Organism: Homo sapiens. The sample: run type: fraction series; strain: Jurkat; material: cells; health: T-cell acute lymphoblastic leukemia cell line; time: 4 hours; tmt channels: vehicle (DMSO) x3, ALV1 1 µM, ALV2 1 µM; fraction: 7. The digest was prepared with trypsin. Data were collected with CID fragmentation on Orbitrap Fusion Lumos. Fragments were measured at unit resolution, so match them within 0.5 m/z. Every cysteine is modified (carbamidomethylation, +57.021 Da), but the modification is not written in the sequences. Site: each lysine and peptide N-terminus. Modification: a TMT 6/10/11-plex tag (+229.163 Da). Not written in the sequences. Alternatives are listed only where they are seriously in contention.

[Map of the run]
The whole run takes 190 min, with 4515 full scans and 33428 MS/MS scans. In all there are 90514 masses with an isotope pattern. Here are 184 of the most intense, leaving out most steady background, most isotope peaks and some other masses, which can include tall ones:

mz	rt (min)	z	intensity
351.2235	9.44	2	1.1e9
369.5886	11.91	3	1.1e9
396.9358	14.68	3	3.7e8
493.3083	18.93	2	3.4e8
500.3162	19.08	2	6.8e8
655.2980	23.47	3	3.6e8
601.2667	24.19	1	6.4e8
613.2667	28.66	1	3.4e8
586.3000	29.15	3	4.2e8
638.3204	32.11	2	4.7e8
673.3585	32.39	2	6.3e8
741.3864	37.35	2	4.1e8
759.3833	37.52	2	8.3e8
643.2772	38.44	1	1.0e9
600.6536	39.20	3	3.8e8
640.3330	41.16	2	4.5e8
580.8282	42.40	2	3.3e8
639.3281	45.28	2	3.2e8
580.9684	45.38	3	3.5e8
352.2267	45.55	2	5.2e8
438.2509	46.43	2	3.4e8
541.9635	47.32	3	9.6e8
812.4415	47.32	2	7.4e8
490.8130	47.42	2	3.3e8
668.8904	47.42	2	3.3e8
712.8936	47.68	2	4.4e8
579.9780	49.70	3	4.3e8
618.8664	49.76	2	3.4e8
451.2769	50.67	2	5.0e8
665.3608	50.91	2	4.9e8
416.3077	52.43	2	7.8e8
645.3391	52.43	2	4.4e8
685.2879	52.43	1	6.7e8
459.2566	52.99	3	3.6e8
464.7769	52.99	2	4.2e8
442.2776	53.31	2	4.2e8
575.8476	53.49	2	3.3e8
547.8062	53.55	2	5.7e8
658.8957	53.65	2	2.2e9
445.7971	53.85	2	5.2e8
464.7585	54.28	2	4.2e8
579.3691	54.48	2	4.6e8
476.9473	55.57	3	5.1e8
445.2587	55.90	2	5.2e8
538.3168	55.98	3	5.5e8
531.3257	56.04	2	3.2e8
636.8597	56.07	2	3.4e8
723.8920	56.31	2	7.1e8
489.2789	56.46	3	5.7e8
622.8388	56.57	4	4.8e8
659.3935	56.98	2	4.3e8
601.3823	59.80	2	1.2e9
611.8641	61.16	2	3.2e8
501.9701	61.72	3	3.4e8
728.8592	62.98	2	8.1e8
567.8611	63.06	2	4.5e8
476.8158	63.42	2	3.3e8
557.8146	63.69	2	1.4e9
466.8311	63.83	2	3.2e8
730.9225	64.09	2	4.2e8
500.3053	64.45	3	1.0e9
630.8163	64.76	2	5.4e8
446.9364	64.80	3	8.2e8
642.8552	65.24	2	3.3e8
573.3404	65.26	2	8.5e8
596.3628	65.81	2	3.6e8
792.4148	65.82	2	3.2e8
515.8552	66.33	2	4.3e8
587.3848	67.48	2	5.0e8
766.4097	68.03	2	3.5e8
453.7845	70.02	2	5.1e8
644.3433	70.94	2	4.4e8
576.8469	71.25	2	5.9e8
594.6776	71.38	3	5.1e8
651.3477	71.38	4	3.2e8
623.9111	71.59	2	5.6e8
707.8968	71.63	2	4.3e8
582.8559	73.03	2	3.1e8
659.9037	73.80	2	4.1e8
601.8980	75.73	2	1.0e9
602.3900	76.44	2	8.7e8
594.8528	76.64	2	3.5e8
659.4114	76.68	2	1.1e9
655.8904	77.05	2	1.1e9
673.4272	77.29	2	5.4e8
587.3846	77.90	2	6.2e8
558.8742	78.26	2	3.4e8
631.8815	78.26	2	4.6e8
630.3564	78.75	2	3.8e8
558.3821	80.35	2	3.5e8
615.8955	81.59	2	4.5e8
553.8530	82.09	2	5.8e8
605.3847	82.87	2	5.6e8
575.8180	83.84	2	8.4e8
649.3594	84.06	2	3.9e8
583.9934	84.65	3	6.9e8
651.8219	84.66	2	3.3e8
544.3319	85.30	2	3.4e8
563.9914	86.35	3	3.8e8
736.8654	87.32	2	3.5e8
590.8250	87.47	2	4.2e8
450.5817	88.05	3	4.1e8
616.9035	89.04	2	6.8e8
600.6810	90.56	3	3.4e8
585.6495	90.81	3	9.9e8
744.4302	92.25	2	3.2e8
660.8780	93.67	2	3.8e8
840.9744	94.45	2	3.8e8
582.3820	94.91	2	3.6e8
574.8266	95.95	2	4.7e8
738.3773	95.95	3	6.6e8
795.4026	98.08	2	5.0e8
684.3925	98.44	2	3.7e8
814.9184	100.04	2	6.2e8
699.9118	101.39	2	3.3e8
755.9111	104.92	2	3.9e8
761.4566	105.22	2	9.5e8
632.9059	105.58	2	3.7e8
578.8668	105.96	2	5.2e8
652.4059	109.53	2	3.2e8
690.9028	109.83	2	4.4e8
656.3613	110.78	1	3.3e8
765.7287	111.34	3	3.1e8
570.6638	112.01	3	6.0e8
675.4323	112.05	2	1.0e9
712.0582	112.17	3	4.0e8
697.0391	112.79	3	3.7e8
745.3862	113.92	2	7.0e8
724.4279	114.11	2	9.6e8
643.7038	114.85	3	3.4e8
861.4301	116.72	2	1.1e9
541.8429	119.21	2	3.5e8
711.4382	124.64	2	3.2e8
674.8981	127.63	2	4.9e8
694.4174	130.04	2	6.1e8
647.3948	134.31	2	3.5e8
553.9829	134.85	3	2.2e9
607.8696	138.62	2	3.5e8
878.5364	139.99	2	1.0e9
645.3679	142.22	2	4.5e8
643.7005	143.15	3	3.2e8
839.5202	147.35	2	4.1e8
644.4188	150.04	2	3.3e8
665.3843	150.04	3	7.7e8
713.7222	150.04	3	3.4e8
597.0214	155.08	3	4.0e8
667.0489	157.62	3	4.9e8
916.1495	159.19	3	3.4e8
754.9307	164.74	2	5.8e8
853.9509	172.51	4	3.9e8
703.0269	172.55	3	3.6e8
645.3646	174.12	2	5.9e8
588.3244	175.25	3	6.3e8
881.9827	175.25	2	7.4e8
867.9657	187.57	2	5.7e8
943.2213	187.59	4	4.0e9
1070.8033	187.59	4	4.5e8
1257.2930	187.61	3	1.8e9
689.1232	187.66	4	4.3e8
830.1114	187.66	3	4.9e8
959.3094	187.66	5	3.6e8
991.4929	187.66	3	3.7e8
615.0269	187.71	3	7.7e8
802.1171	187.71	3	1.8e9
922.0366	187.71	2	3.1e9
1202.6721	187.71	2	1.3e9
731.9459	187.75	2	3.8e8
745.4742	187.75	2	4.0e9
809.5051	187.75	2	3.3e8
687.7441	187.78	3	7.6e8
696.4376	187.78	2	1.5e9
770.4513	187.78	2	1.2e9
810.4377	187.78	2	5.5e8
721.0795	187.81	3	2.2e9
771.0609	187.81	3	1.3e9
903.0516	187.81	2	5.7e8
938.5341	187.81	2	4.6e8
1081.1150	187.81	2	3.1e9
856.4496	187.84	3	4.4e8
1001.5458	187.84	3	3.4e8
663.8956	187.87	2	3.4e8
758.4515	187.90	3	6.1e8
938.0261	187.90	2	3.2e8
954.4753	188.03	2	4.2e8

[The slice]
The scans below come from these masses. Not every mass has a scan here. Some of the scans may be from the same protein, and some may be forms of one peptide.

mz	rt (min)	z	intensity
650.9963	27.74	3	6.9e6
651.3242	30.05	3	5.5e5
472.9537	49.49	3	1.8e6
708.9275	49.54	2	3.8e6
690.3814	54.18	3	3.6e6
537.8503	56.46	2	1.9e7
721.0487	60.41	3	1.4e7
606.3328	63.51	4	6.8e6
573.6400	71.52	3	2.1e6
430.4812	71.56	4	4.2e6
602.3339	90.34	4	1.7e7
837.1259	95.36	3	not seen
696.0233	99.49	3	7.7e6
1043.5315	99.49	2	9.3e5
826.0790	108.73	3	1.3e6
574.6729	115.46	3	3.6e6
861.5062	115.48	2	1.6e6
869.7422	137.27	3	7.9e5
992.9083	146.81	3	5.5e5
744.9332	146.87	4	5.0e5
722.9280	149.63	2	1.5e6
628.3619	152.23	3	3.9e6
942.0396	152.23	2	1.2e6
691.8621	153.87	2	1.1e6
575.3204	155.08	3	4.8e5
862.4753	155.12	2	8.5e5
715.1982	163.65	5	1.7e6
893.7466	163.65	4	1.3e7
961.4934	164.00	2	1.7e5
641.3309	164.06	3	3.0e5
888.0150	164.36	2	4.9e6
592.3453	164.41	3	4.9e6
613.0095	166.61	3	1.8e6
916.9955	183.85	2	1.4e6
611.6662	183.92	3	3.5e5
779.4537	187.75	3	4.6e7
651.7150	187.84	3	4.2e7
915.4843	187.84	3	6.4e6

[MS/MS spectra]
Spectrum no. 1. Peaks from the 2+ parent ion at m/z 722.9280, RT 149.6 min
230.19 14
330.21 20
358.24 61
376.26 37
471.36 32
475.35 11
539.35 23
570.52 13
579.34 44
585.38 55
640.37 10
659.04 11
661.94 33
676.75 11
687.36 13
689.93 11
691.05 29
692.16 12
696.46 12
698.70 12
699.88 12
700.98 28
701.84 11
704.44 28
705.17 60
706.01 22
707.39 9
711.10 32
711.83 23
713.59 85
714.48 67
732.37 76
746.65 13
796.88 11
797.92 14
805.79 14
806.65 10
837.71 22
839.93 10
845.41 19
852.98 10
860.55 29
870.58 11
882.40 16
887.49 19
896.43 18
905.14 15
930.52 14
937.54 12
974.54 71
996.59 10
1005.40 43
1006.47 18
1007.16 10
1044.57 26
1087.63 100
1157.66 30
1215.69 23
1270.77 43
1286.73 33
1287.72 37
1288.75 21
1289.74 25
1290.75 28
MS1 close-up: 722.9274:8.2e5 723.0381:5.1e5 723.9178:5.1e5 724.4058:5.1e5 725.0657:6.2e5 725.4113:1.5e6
Fragment annotation: a1+ 330.21, b1+ 358.24, b2+ 471.36, b3+ 585.38, y6-NH3+ 696.46, a4+ 704.44, b4+ 732.37, y7+ 860.55, b6+ 930.52, y8+ 974.54, b7+ 1044.57, y9+ 1087.63, b8+ 1157.66, b9+ 1270.77
First choice: QINFPTNLIR (confidence 99%)
From: F-box/LRR-repeat protein 4 (FBXL4, Q9UKA2)

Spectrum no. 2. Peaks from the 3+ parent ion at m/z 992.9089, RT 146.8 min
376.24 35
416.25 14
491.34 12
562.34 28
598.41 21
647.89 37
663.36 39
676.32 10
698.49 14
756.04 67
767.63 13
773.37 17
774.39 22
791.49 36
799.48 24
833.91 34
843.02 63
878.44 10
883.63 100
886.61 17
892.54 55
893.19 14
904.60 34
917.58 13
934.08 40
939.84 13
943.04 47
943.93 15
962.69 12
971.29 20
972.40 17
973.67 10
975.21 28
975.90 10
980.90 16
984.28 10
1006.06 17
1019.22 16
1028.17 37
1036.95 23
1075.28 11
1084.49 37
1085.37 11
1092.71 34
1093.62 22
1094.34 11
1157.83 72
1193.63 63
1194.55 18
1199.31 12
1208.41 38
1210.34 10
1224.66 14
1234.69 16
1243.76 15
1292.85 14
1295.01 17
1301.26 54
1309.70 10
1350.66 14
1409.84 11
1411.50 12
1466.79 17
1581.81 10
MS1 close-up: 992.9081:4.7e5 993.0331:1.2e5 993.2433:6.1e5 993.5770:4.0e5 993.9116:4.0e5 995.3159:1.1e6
Fragment annotation: y1+ 376.24, b2+ 416.25, y2+ 491.34, y3+ 562.34, b7++ 598.41, b8++ 647.89, y4+ 663.36, b9++ 698.49, b10++ 756.04, y5-H2O+ 773.37, y5-NH3+ 774.39, y5+ 791.49, b11++ 799.48, b12++ 843.02, b13-H2O++ 883.63, b4+ 886.61, b13++ 892.54, y6+ 904.60, b14-H2O++ 934.08, b14++ 943.04, b16-H2O++ 1028.17, b16++ or y18-H2O++ 1036.95, y8+ 1092.71, b18++ 1157.83, y9+ 1193.63, y9+ isotope 1194.55, b19-H2O++ 1199.31, b19++ 1208.41, y19++ 1224.66, b20-H2O++ 1234.69, b20++ 1243.76, y10+ or b21-NH3++ 1292.85, b21++ 1301.26, y12+ 1466.79, y13+ 1581.81
First choice: ADIKPVIVTDSSVTTSLQTADK (confidence 99%)
From: PHD finger protein 12 (PHF12, Q96QT6)

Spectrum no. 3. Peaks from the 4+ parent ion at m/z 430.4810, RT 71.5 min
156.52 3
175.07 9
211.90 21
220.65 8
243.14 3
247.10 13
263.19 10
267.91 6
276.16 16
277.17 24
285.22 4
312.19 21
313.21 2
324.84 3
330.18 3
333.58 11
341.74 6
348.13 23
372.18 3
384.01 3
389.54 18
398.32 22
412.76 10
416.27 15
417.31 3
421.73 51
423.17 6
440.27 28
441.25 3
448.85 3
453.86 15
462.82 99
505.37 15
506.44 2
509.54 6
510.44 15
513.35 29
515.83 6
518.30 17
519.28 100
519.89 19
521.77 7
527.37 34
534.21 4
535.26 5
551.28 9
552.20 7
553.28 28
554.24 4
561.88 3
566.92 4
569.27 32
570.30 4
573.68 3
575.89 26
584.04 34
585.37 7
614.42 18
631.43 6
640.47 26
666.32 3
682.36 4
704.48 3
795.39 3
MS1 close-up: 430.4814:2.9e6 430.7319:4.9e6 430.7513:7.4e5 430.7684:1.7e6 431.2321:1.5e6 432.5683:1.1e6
Fragment annotation: y1+ 175.07, y3++ 220.65, b3++ 277.17, y2+ 312.19, y5++ 341.74, b2+ 416.27, b2+ isotope 417.31, y3-NH3+ 423.17, y3+ 440.27, y3+ isotope 441.25, b6-H2O++ or y7-H2O++ 453.86, y7++ or b6++ 462.82, b7-H2O++ 510.44, y8-H2O++ 518.30, b7++ 519.28, y8++ 527.37, b3-H2O+ 535.26, y4-H2O+ 551.28, b3+ 553.28, b3+ isotope 554.24, y4+ 569.27, y4+ isotope 570.30, b8++ 575.89, y9++ 584.04, b9++ 640.47, b4+ 666.32, y5+ 682.36, b10++ 704.48
First choice: ADHLEELLEQHR (confidence 99%)
From: Centrosomal protein of 131 kDa (CEP131, Q9UPN4)

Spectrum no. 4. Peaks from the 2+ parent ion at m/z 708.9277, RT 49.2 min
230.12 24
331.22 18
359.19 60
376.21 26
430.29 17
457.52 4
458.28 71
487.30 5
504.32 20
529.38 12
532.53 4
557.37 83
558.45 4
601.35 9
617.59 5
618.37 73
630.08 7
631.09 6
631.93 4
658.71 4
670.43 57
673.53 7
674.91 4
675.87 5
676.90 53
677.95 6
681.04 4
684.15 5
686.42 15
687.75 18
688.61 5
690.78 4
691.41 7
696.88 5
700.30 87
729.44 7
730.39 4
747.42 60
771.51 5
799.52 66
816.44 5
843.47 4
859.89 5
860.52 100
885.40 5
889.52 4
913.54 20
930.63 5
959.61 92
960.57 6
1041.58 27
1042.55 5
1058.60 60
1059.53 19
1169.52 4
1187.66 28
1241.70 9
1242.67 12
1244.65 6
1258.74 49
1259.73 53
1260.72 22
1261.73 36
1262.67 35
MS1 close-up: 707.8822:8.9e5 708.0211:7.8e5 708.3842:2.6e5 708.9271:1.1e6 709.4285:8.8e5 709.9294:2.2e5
Fragment annotation: a1+ 331.22, b1+ 359.19, y1+ 376.21, a2+ 430.29, b2+ 458.28, y2-NH3+ 487.30, y2+ 504.32, a3+ 529.38, b3+ 557.37, b3+ isotope 558.45, y3-NH3+ 601.35, y3+ 618.37, b4+ 670.43, p-H2O++ 700.30, y4-H2O+ 729.44, y4+ 747.42, a5+ 771.51, b5+ 799.52, y5-NH3+ 843.47, y5+ 860.52, b6+ 913.54, y6+ 959.61, y6+ isotope 960.57, b7+ 1041.58, b7+ isotope 1042.55, y7+ 1058.60, y7+ isotope 1059.53
First choice: EVVLENQK (confidence 99%)
From: Paladin (PALD1, Q9ULE6)

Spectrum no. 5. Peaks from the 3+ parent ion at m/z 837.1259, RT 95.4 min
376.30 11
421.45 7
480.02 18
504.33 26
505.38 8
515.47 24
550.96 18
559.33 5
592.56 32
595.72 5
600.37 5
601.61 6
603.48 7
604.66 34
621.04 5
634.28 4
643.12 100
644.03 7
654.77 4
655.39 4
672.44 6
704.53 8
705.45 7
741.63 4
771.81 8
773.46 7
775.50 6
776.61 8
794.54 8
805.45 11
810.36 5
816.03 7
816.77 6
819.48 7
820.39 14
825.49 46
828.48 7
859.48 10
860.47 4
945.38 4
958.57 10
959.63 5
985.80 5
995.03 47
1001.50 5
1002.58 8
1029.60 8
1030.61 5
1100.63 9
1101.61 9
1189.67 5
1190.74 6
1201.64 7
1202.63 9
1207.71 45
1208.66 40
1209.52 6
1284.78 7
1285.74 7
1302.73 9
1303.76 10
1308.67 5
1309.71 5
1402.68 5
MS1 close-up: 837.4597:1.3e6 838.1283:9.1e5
Fragment annotation: y1+ 376.30, b8++ 480.02, y2+ 504.33, y2+ isotope 505.38, b9++ 515.47, b10++ 550.96, b11-H2O++ 592.56, b11++ 601.61, y3+ 603.48, y9++ 604.66, b12-H2O++ 643.12, y4+ 704.53, y5+ 775.50, y13++ 776.61, b15++ 794.54, y14++ 825.49, b7+ 859.48, b7+ isotope 860.47, b8+ 958.57, b8+ isotope 959.63, b9+ 1029.60, b9+ isotope 1030.61, b10+ 1100.63, y9-H2O+ 1189.67, y9-NH3+ 1190.74, b11+ 1201.64, y9+ 1207.71, y9+ isotope 1208.66, b12-H2O+ 1284.78, b12+ 1302.73, y10+ 1308.67
First choice: VASVDSAVAATTPTSM[Oxidation]ATVQK (confidence 99%)
From: Protein CUSTOS (CUSTOS, Q96C57)

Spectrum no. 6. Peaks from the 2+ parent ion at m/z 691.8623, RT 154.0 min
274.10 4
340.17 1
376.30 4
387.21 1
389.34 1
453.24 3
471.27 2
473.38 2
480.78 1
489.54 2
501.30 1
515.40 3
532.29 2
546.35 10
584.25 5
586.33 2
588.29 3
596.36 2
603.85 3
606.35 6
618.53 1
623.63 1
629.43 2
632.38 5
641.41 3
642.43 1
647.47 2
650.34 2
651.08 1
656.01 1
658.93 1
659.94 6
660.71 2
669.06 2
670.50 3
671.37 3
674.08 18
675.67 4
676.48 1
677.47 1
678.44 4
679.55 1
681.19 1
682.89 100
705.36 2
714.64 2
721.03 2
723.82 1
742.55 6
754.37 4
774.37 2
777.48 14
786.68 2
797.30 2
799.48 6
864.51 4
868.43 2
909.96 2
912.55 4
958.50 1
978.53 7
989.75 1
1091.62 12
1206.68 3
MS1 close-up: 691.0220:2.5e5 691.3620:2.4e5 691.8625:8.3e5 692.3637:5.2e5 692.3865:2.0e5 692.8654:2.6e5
Fragment annotation: y3-H2O+ 274.10, b2+ 515.40, y6-H2O+ 588.29, y6+ 606.35, b3+ 678.44, b3+ isotope 679.55, p-H2O++ 682.89, b4+ 777.48, b5+ 864.51, b6+ 978.53, b7+ 1091.62, b8+ 1206.68
First choice: VWYVSNIDGT (confidence 99%)
From: Glucose-6-phosphate isomerase (GPI, P06744)

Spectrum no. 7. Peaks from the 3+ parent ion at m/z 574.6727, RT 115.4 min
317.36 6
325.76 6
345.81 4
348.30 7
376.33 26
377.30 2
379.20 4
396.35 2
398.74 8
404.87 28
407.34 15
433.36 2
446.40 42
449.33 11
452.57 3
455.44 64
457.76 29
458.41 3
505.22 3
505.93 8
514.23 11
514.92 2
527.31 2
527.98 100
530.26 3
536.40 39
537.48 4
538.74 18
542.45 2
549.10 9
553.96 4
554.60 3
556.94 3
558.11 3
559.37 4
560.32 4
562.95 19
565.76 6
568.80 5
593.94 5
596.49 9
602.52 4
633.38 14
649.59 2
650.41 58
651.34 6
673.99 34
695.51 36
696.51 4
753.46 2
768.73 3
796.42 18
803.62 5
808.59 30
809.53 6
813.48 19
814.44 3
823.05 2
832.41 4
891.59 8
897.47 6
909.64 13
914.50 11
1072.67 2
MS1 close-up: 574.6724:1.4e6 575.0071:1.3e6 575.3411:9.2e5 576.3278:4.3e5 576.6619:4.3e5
Fragment annotation: y3++ 325.76, b5++ 348.30, y1+ 376.33, y1+ isotope 377.30, b6++ 404.87, y4++ 407.34, b7-H2O++ 446.40, b7++ 455.44, y5++ 457.76, y6++ 514.23, b8-H2O++ 527.98, y2+ 536.40, y2+ isotope 537.48, b9++ 593.94, b4+ 596.49, y3-NH3+ 633.38, y3+ 650.41, y3+ isotope 651.34, b10++ 673.99, b5+ 695.51, b5+ isotope 696.51, y4-NH3+ 796.42, b6+ 808.59, b6+ isotope 809.53, y4+ 813.48, y4+ isotope 814.44, b7-H2O+ 891.59, b7+ 909.64, y5+ 914.50, b8+ 1072.67
First choice: VAPVVITYNCK (confidence 99%)
From: Paladin (PALD1, Q9ULE6)

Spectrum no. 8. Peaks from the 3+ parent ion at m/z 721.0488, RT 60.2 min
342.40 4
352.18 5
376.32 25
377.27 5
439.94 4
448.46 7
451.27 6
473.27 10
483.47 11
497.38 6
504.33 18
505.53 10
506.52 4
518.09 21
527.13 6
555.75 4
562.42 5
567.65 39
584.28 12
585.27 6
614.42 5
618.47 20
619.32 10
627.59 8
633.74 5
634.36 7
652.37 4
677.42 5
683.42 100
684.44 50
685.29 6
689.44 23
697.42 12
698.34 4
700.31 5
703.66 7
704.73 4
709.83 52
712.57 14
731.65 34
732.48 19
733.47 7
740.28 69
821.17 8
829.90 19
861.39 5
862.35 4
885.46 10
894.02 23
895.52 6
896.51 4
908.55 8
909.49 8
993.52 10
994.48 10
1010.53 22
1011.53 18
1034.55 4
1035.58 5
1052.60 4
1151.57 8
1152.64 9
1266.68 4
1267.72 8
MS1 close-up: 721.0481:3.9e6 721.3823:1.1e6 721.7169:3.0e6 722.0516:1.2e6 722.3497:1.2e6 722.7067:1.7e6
Fragment annotation: y1+ 376.32, y1+ isotope 377.27, y5++ 448.46, b2+ 473.27, b7++ 483.47, y2+ 504.33, b8-H2O++ 518.09, b9-H2O++ 567.65, y3+ 618.47, y3+ isotope 619.32, y9++ 627.59, b4+ 683.42, b4+ isotope 684.44, y4+ 732.48, y4+ isotope 733.47, y11++ 740.28, b13++ 829.90, y5+ 895.52, b6+ 908.55, y6-NH3+ 993.52, y6+ 1010.53, b8-H2O+ 1034.55, b8-NH3+ 1035.58, b8+ 1052.60, b9+ 1151.57, b10+ 1266.68
First choice: ENPLPQGSVDYNNQK (confidence 99%)
From: Tudor domain-containing protein 3 (TDRD3, Q9H7E2)

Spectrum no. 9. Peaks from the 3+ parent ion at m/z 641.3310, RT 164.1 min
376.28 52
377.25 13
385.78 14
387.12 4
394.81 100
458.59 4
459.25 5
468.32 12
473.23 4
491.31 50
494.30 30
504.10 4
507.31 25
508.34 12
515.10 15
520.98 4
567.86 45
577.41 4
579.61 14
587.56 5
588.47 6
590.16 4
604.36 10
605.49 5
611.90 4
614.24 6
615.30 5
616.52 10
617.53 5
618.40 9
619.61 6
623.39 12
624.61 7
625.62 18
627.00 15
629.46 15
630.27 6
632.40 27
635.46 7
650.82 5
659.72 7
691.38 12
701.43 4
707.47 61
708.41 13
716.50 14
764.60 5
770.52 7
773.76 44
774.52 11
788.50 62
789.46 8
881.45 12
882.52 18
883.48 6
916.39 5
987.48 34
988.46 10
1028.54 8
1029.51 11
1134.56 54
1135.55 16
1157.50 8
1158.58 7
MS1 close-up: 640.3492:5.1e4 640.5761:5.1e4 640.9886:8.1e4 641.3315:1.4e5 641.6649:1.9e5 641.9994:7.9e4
Fragment annotation: y1+ 376.28, y1+ isotope 377.25, y5++ 394.81, y6++ 468.32, y2-H2O+ 473.23, y2+ 491.31, b2+ 494.30, b7++ 567.86, y3+ 604.36, y3+ isotope 605.49, b8++ 616.52, b9-H2O++ 650.82, b9++ 659.72, y4+ 691.38, b10-H2O++ 707.47, b10++ 716.50, y5-H2O+ 770.52, b11++ 773.76, y5+ 788.50, y5+ isotope 789.46, b5+ 916.39, b6+ 987.48, b6+ isotope 988.46, b7+ 1134.56, b7+ isotope 1135.55
First choice: TYCFDAFPSIDK (confidence 99%)
From: Alpha/beta hydrolase domain-containing protein 17C (ABHD17C, Q6PCB6)

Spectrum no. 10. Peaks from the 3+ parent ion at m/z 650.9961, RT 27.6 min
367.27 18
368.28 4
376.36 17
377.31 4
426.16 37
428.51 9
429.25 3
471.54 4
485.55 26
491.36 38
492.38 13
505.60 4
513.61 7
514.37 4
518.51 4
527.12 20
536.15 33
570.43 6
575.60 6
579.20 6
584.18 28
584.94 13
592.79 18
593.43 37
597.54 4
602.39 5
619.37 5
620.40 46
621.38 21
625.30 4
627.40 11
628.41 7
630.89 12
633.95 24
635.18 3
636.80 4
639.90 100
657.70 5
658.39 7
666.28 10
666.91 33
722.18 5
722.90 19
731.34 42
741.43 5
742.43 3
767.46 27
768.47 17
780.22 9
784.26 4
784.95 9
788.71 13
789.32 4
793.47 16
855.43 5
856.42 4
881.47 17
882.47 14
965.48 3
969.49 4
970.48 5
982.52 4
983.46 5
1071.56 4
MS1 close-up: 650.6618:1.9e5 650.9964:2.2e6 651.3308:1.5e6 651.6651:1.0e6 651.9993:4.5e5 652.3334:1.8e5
Fragment annotation: b1+ 367.27, b1+ isotope 368.28, y1+ 376.36, y1+ isotope 377.31, b5++ 428.51, b6++ 485.55, y2+ 491.36, y2+ isotope 492.38, b7++ 536.15, b8++ 592.79, y3-H2O+ 602.39, y3+ 620.40, y3+ isotope 621.38, b3+ 627.40, b9++ 666.28, b10++ 731.34, b4+ 741.43, y4+ 767.46, y4+ isotope 768.47, b11++ 788.71, b5+ 855.43, y5+ 881.47, y6-NH3+ 965.48, b6+ 969.49, y6+ 982.52
First choice: HPYNNNTNFEDK (confidence 99%)
From: Zinc finger ZZ-type and EF-hand domain-containing protein 1 (ZZEF1, O43149)

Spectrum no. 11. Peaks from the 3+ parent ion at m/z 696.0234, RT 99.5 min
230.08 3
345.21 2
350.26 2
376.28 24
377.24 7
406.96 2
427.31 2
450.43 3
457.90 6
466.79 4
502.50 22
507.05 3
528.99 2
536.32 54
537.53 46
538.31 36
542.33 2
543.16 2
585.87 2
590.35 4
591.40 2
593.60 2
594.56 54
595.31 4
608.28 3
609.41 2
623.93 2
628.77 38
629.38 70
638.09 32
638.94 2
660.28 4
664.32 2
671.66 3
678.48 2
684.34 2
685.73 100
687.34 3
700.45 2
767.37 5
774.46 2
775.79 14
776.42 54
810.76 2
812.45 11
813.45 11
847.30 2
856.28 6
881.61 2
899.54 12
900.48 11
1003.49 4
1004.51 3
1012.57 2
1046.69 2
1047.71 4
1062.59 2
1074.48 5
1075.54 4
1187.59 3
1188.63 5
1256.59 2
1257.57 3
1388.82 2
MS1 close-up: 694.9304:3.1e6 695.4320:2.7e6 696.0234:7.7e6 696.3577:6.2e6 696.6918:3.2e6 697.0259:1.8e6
Fragment annotation: b1+ 345.21, y1+ 376.28, y1+ isotope 377.24, y4++ 406.96, y5++ 450.43, b7-H2O++ 457.90, b7++ 466.79, b8++ 502.50, y2+ 536.32, b10++ 594.56, b11-H2O++ 628.77, b11++ 638.09, b13++ 775.79, y4+ 812.45, y5+ 899.54, b8+ 1003.49, y6+ 1012.57, b9+ 1074.48, b9+ isotope 1075.54, b10+ 1187.59, b11-NH3+ 1257.57
First choice: DQEGDSAAALSLYCK (confidence 90%)
From: Serine/threonine-protein kinase ULK3 (ULK3, Q6PHR2)

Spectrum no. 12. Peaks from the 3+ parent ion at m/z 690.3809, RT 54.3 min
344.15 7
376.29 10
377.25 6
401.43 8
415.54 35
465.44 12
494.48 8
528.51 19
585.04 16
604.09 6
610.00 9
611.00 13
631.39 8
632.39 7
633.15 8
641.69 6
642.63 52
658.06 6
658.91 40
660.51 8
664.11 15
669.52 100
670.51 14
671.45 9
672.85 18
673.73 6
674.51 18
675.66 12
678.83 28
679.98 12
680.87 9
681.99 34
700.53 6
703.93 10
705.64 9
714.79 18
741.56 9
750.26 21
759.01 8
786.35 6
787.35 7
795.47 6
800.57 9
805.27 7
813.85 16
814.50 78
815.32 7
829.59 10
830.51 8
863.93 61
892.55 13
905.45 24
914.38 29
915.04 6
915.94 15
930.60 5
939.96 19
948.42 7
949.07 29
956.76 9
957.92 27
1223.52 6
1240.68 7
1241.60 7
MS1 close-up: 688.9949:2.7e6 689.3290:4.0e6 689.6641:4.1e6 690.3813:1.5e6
Fragment annotation: y3+ 344.15, b3++ 415.54, b5++ 528.51, b6++ 585.04, b7++ 642.63, b2+ 700.53, b9-H2O++ 705.64, b9++ 714.79, b10++ 750.26, y8+ 786.35, b11++ 813.85, b3+ 829.59, b12++ 863.93, b13++ 914.38, b14++ 957.92, y12-NH3+ 1223.52, y12+ 1240.68
First choice: KIEPELDGSAQVTSH (confidence 99%)
From: Glucose-6-phosphate isomerase (GPI, P06744)

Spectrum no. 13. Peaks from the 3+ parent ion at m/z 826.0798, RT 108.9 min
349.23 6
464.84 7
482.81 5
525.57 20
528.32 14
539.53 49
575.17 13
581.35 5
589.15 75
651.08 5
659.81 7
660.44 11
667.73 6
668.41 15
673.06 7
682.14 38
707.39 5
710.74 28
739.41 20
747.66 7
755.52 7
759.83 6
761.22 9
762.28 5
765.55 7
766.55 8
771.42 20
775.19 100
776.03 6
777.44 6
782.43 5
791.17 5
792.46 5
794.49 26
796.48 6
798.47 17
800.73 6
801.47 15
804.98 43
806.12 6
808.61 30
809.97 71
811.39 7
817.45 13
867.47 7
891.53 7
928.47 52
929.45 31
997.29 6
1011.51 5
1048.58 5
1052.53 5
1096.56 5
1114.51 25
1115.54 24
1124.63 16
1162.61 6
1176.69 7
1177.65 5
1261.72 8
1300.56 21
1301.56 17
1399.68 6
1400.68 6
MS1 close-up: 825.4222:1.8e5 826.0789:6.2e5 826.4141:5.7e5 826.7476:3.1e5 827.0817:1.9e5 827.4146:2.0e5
Fragment annotation: y9++ 464.84, b7++ 482.81, b8++ 539.53, b3+ 581.35, b9++ 589.15, y12++ 651.08, b10++ 682.14, b11++ or y20-H2O+++ 710.74, b20+++ 771.42, b12++ 775.19, a5+ 782.43, b5-H2O+ 792.46, b6+ 867.47, y9+ 928.47, y9+ isotope 929.45, y11+ 1114.51, b9+ 1176.69, b9+ isotope 1177.65, y12+ 1300.56, y12+ isotope 1301.56, y13+ 1399.68, y13+ isotope 1400.68
First choice: VDHQTGPIVWGEPGTNGQHAF (confidence 99%)
From: Glucose-6-phosphate isomerase (GPI, P06744)

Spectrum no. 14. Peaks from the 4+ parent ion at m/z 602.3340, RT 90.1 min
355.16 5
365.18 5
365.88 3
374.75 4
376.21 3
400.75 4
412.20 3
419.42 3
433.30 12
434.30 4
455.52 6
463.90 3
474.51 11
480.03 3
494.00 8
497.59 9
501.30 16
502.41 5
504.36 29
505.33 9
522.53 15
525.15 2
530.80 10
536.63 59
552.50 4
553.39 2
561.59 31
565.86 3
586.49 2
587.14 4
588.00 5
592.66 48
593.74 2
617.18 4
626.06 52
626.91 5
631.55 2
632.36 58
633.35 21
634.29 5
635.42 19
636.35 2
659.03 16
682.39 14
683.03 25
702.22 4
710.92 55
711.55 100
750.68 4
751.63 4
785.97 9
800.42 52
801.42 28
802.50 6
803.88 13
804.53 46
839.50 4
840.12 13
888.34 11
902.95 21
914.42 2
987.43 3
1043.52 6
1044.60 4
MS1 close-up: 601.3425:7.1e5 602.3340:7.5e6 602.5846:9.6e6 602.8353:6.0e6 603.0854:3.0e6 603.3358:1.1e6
Fragment annotation: y1+ 376.21, b2-H2O+ 412.20, y2+ 433.30, y2+ isotope 434.30, y11+++ 474.51, b7++ 494.00, y7++ 497.59, b3+ 501.30, b3+ isotope 502.41, y3+ 504.36, y3+ isotope 505.33, y12+++ 536.63, y8++ 561.59, y14+++ 592.66, y9++ 626.06, b4+ 632.36, b4+ isotope 633.35, y10++ 682.39, y11++ 710.92, b6+ 800.42, b6+ isotope 801.42, y12++ 803.88, y13++ 839.50, y14++ 888.34, b14++ 902.95, b8+ 1043.52, b8+ isotope 1044.60
First choice: EAAMPAWGLEQRPHVAGK (confidence 99%)
From: Protein CUSTOS (CUSTOS, Q96C57)

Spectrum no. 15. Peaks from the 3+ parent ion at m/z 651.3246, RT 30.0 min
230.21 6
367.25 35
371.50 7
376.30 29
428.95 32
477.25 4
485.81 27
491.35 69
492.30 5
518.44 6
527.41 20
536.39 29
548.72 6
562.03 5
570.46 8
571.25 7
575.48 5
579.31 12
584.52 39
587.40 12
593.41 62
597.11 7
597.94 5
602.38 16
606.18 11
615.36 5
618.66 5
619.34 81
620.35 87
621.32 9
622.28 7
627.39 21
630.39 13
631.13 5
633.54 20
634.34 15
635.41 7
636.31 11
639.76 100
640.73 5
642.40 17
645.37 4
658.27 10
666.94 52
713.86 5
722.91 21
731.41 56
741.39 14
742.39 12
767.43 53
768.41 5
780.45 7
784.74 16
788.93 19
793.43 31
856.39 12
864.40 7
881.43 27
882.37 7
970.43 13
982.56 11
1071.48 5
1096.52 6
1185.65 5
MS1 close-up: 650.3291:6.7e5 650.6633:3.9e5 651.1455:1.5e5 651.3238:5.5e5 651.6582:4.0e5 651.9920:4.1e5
Relative to scan 10, the neutral mass is about 0.99 Da heavier. The peaks in common include scan 10's b10++, b11++, y1+, y2+, y3+, y4+, y5+ and y6+.
Fragment annotation: b1+ 367.25, y1+ 376.30, b5++ 428.95, b6++ 485.81, y2+ 491.35, y2+ isotope 492.30, b7-H2O++ 527.41, b7++ 536.39, y7++ 548.72, b8-H2O++ 584.52, b8++ 593.41, y3-H2O+ 602.38, y8++ 606.18, y3+ 620.35, y3+ isotope 621.32, b3+ 627.39, p-H2O+++ 645.37, b9-NH3++ or b9-H2O++ 658.27, b9++ 666.94, b10++ 731.41, b4+ 741.39, y4+ 767.43, y4+ isotope 768.41, b11++ 788.93, y11++ 793.43, b5+ 856.39, y5-NH3+ 864.40, y5+ 881.43, y5+ isotope 882.37, b6+ 970.43, y6+ 982.56, b7+ 1071.48, y7+ 1096.52, b8+ 1185.65
First choice: HPYNN[Deamidated]NTNFEDK (confidence 55%); alternatively HPYN[Deamidated]NNTNFEDK (confidence 45%)
The peaks do not settle the modification site.
From: Zinc finger ZZ-type and EF-hand domain-containing protein 1 (ZZEF1, O43149)

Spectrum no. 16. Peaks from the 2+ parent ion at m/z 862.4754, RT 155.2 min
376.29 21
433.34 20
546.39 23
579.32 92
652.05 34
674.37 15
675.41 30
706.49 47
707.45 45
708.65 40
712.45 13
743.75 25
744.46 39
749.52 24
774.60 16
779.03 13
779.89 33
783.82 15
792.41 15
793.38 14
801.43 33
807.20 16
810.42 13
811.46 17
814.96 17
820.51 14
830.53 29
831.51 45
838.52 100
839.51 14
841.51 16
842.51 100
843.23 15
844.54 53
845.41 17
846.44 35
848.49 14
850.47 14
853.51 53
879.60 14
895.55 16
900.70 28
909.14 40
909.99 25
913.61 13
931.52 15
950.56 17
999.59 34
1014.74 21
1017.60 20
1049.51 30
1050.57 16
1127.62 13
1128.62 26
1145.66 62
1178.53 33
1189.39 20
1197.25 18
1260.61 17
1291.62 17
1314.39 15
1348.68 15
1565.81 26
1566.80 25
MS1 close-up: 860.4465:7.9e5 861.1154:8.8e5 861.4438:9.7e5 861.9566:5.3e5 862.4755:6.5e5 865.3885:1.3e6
Fragment annotation: y1+ 376.29, y2+ 433.34, y3+ 546.39, b3+ 579.32, y4+ 675.41, y5+ 774.60, y6+ 831.51, p-H2O++ 853.51, b6+ 950.56, y7+ 1017.60, b7+ 1049.51, b7+ isotope 1050.57, y8-H2O+ 1127.62, y8-NH3+ 1128.62, y8+ 1145.66, b8+ 1178.53, y9+ 1260.61, b9+ 1291.62, b10+ 1348.68
First choice: SFDQWGVELGK (confidence 99%)
From: Glucose-6-phosphate isomerase (GPI, P06744)

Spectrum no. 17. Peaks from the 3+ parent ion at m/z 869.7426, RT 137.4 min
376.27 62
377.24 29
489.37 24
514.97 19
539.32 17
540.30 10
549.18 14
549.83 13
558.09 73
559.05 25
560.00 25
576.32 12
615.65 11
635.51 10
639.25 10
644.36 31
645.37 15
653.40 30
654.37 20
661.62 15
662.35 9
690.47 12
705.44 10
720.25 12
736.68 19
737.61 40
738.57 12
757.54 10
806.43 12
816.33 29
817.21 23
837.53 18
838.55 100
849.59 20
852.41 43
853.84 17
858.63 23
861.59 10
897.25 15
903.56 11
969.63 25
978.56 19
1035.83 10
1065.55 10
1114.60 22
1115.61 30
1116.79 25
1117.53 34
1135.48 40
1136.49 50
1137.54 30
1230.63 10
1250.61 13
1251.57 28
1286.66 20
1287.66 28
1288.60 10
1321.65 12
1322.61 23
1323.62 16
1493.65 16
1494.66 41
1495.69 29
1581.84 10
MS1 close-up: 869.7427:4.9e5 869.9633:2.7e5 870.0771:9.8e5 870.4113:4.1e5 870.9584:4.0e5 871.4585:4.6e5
Fragment annotation: y1+ 376.27, y2+ 539.32, y7++ 558.09, y3+ 653.40, b10++ 661.62, y4+ or y12++ 816.33, y5+ 903.56, y7+ 1114.60, b9-H2O+ 1117.53, b9+ 1135.48, y9+ 1286.66, b10+ 1321.65, b12+ 1493.65
First choice: MDIDDGTSAWGDPNSYNYK (confidence 99%)
From: Trinucleotide repeat-containing gene 6B protein (TNRC6B, Q9UPQ9)

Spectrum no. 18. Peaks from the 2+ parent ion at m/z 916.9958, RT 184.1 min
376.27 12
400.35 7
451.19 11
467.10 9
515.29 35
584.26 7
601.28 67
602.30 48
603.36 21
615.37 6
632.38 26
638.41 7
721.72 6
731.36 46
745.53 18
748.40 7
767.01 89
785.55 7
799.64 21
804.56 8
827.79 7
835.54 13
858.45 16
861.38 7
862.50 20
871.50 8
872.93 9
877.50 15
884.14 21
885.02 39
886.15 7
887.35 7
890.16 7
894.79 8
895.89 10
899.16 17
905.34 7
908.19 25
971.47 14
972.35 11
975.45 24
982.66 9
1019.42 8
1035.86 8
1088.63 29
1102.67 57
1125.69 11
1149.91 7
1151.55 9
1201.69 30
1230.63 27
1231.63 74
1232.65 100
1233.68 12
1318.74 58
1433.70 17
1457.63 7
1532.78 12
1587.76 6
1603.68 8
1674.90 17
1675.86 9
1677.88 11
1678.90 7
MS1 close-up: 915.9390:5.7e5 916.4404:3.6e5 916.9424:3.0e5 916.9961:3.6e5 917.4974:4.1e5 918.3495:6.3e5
Fragment annotation: b2+ 400.35, b3+ 515.29, y5-NH3+ 615.37, y5+ 632.38, b5+ 731.36, y6+ 745.53, y13++ 767.01, y7+ 858.45, b6+ 862.50, p-H2O++ 908.19, y8+ 971.47, b7+ 975.45, b8+ 1088.63, y9+ 1102.67, b9+ 1201.69, y11+ 1318.74, y12+ 1433.70, y13+ 1532.78
First choice: AVDTDMIILPCLSR (confidence 99%)
From: Zinc finger ZZ-type and EF-hand domain-containing protein 1 (ZZEF1, O43149)

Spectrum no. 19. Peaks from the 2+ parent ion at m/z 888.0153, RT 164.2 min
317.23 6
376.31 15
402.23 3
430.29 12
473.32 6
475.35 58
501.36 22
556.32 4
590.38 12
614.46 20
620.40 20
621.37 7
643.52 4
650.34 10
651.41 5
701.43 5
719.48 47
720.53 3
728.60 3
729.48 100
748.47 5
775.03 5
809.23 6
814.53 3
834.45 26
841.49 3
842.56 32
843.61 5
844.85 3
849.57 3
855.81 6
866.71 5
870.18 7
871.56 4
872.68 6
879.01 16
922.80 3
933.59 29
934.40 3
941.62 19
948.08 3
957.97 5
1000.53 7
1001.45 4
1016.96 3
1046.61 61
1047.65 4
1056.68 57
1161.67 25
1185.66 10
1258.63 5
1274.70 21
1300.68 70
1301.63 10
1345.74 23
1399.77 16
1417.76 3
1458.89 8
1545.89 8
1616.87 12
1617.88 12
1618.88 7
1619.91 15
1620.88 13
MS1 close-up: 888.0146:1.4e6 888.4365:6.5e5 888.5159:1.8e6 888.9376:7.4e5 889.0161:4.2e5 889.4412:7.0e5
Fragment annotation: b1+ 317.23, y1+ 376.31, a2+ 402.23, b2+ 430.29, a3+ 473.32, y2+ 475.35, b3+ 501.36, y3+ 590.38, b4+ 614.46, y4+ 719.48, y4+ isotope 720.53, b5+ 729.48, a6+ 814.53, y5+ 834.45, b6+ 842.56, b6+ isotope 843.61, p-H2O++ 879.01, y6+ 933.59, y6+ isotope 934.40, b7+ 941.62, y7+ 1046.61, y7+ isotope 1047.65, b8+ 1056.68, y8+ 1161.67, b9+ 1185.66, y9+ 1274.70, b10+ 1300.68, b10+ isotope 1301.63, y10+ 1345.74, b11+ 1399.77, y11+ 1458.89
First choice: SLALDIVDEDVK (confidence 99%)
From: Myb-related protein B (MYBL2, P10244)

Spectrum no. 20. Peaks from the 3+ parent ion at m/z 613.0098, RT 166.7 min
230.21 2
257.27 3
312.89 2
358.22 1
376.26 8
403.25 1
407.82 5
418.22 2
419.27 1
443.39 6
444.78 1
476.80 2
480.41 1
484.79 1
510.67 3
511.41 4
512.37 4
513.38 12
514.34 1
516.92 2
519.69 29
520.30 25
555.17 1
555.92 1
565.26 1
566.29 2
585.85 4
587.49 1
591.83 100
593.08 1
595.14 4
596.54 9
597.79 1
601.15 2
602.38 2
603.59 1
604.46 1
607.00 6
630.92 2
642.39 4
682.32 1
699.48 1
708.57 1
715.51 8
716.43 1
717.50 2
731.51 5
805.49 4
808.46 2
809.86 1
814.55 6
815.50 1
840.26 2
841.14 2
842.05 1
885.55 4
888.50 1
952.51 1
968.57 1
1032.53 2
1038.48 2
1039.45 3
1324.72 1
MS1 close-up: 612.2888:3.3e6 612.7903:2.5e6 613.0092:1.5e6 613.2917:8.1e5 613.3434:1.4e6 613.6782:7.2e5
Fragment annotation: y2++ 257.27, y1+ 376.26, b6++ 407.82, b7++ 443.39, y5++ 476.80, y6++ 512.37, y2+ 513.38, y2+ isotope 514.34, b8++ 516.92, b4+ 602.38, p-H2O+++ 607.00, y3+ 642.39, b5+ 715.51, b5+ isotope 716.43, b11++ 731.51, y4+ 805.49, b6+ 814.55, b6+ isotope 815.50, b7+ 885.55, b8+ 1032.53, b10+ 1324.72
First choice: MLGALVAM[Oxidation]YEHK (confidence 99%)
From: Glucose-6-phosphate isomerase (GPI, P06744)

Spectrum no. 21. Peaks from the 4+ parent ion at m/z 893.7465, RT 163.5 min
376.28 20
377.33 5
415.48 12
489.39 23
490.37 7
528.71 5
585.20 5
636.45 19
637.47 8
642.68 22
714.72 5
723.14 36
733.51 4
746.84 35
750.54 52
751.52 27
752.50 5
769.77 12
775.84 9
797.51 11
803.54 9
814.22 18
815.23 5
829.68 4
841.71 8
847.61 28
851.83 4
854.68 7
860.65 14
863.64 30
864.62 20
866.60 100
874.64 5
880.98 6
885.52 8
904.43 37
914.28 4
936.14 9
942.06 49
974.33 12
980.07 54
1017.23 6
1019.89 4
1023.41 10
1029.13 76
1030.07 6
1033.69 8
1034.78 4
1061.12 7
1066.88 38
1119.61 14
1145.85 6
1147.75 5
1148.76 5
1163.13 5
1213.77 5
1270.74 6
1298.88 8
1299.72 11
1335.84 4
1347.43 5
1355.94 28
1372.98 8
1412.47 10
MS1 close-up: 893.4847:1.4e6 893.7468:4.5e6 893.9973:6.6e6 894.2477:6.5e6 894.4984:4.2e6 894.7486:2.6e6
Against scan 12, the neutral mass is about 1502.84 Da heavier. The peaks in common include that scan's b3+, b3++, b7++, b11++ and b13++.
Fragment annotation: y1+ 376.28, y1+ isotope 377.33, b3++ 415.48, y2+ 489.39, y2+ isotope 490.37, y3+ 636.45, y3+ isotope 637.47, b7++ 642.68, b16+++ 723.14, y4-NH3+ 733.51, b17+++ 746.84, y4+ 750.54, y4+ isotope 751.52, b11++ 814.22, b3+ 829.68, y5+ or b12++ 863.64, b21+++ 866.60, b13++ 914.28, b15-H2O++ 1017.23, y7+ 1033.69, y7+ isotope 1034.78, y8+ 1147.75, b21++ 1298.88, y10+ 1335.84
First choice: KIEPELDGSAQVTSHDASTNGLINFIK (confidence 99%)
From: Glucose-6-phosphate isomerase (GPI, P06744)

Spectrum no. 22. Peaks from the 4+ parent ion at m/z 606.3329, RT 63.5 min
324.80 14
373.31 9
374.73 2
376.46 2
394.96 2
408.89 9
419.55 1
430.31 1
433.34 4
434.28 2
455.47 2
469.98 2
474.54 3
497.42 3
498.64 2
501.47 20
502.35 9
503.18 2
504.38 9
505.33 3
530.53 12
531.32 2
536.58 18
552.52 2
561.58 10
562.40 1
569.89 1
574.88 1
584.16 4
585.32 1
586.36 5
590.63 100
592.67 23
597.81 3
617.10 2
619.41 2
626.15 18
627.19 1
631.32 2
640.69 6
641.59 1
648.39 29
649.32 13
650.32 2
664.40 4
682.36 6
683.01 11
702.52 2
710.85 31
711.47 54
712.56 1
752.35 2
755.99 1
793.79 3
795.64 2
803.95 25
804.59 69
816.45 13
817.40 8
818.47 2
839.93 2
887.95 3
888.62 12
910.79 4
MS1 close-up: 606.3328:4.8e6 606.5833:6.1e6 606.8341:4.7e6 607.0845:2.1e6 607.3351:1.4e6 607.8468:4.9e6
Compared with scan 14, this peptide measures about 16.00 Da heavier. The peaks in common include that scan's y8++, y9++, y10++, y11++, y12++, y12+++, y14++ and y14+++. Shifted by that mass, divided by the ion's charge: scan 14's b4+ to 648.39, b6+ to 816.45, b14++ to 910.79.
Fragment annotation: b4++ 324.80, b5++ 373.31, b6++ 408.89, y2+ 433.34, y7++ 497.42, b3+ 501.47, b3+ isotope 502.35, y3+ 504.38, y3+ isotope 505.33, b8++ or y12-H2O+++ 530.53, y12+++ 536.58, y8++ 561.58, y14+++ 592.67, y9++ 626.15, b4+ 648.39, b4+ isotope 649.32, y10++ 682.36, y11++ 710.85, b12++ 793.79, y12++ 803.95, b6+ 816.45, b6+ isotope 817.40, y14++ 887.95, b14++ 910.79
First choice: EAAM[Oxidation]PAWGLEQRPHVAGK (confidence 99%)
From: Protein CUSTOS (CUSTOS, Q96C57)

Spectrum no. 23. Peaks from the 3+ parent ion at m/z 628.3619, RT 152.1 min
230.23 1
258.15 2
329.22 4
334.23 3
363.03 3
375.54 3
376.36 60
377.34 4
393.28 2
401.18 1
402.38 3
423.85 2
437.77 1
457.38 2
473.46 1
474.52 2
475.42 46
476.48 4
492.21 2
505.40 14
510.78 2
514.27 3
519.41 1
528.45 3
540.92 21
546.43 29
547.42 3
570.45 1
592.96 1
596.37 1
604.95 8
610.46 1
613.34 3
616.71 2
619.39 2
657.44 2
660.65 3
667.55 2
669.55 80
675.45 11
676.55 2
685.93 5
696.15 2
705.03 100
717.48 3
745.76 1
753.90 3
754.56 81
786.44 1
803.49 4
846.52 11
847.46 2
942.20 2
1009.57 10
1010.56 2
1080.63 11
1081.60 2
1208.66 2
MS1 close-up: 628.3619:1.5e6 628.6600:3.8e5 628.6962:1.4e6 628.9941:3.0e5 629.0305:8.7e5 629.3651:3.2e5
Fragment annotation: y1+ 376.36, y1+ isotope 377.34, y5++ 402.38, y2-H2O+ 457.38, y2+ 475.42, y2+ isotope 476.48, b6++ 505.40, y3-H2O+ 528.45, b7++ 540.92, y3+ 546.43, y3+ isotope 547.42, b8++ 604.95, b9++ 669.55, y4+ 675.45, y4+ isotope 676.55, b10++ 705.03, b4+ 717.48, b11++ 754.56, y5+ 803.49, b5+ 846.52, b5+ isotope 847.46, b6+ 1009.57, b6+ isotope 1010.56, b7+ 1080.63, b7+ isotope 1081.60, b8+ 1208.66
First choice: LFQVEYAQEAVK (confidence 99%)
From: Proteasome subunit alpha type-7 (PSMA7, O14818) (or a close relative)

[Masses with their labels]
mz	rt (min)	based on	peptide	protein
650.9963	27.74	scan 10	HPYNNNTNFEDK	ZZEF1
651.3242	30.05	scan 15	HPYNN[Deamidated]NTNFEDK (site uncertain)	ZZEF1
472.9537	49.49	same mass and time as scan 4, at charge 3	EVVLENQK	PALD1
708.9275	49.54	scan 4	EVVLENQK	PALD1
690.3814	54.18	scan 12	KIEPELDGSAQVTSH	GPI
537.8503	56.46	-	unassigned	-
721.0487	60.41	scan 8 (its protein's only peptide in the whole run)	ENPLPQGSVDYNNQK	TDRD3 (rests on one peptide)
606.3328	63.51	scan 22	EAAM[Oxidation]PAWGLEQRPHVAGK	CUSTOS
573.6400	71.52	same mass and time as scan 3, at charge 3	ADHLEELLEQHR	CEP131
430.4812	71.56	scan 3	ADHLEELLEQHR	CEP131
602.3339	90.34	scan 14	EAAMPAWGLEQRPHVAGK	CUSTOS
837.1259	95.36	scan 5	VASVDSAVAATTPTSM[Oxidation]ATVQK	CUSTOS
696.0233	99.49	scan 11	DQEGDSAAALSLYCK	ULK3
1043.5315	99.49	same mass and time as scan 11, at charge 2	DQEGDSAAALSLYCK	ULK3
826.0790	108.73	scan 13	VDHQTGPIVWGEPGTNGQHAF	GPI
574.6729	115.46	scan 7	VAPVVITYNCK	PALD1
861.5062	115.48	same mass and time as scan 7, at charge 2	VAPVVITYNCK	PALD1
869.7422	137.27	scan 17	MDIDDGTSAWGDPNSYNYK	TNRC6B
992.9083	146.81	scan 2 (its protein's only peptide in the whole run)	ADIKPVIVTDSSVTTSLQTADK	PHF12 (rests on one peptide)
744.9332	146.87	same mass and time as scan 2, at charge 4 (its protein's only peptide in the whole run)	ADIKPVIVTDSSVTTSLQTADK	PHF12 (rests on one peptide)
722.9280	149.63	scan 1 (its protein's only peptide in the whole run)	QINFPTNLIR	FBXL4 (rests on one peptide)
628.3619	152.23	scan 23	LFQVEYAQEAVK	PSMA7 (or a close relative)
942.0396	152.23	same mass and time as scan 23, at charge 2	LFQVEYAQEAVK	PSMA7 (or a close relative)
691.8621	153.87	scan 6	VWYVSNIDGT	GPI
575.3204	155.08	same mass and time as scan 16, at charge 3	SFDQWGVELGK	GPI
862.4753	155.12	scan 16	SFDQWGVELGK	GPI
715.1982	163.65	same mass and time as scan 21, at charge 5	KIEPELDGSAQVTSHDASTNGLINFIK	GPI
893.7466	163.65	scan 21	KIEPELDGSAQVTSHDASTNGLINFIK	GPI
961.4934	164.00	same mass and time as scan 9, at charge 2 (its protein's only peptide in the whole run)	TYCFDAFPSIDK	ABHD17C (rests on one peptide)
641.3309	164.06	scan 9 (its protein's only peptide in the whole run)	TYCFDAFPSIDK	ABHD17C (rests on one peptide)
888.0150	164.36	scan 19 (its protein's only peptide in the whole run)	SLALDIVDEDVK	MYBL2 (rests on one peptide)
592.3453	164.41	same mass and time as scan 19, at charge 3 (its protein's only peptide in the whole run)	SLALDIVDEDVK	MYBL2 (rests on one peptide)
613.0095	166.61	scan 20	MLGALVAM[Oxidation]YEHK	GPI
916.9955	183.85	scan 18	AVDTDMIILPCLSR	ZZEF1
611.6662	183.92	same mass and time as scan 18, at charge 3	AVDTDMIILPCLSR	ZZEF1
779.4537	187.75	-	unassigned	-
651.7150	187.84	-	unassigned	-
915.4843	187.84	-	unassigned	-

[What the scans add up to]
- Scans 4 and 7: 2 peptides of Paladin (PALD1, Q9ULE6). These scans cover residues 56-66 and 390-397 of its 856 residues.
- Scans 5, 14 and 22: 2 peptides of Protein CUSTOS (CUSTOS, Q96C57). These scans cover residues 28-45 and 200-220 of its 262 residues.
- Scans 6, 12, 13, 16, 20 and 21: 6 peptides of Glucose-6-phosphate isomerase (GPI, P06744). These scans cover residues 181-190, 371-391, 486-497, 509-519 and 524-550 of its 558 residues.
- Scans 10, 15 and 18: 2 peptides of Zinc finger ZZ-type and EF-hand domain-containing protein 1 (ZZEF1, O43149). These scans cover residues 2536-2549 and 2706-2717 of its 2961 residues.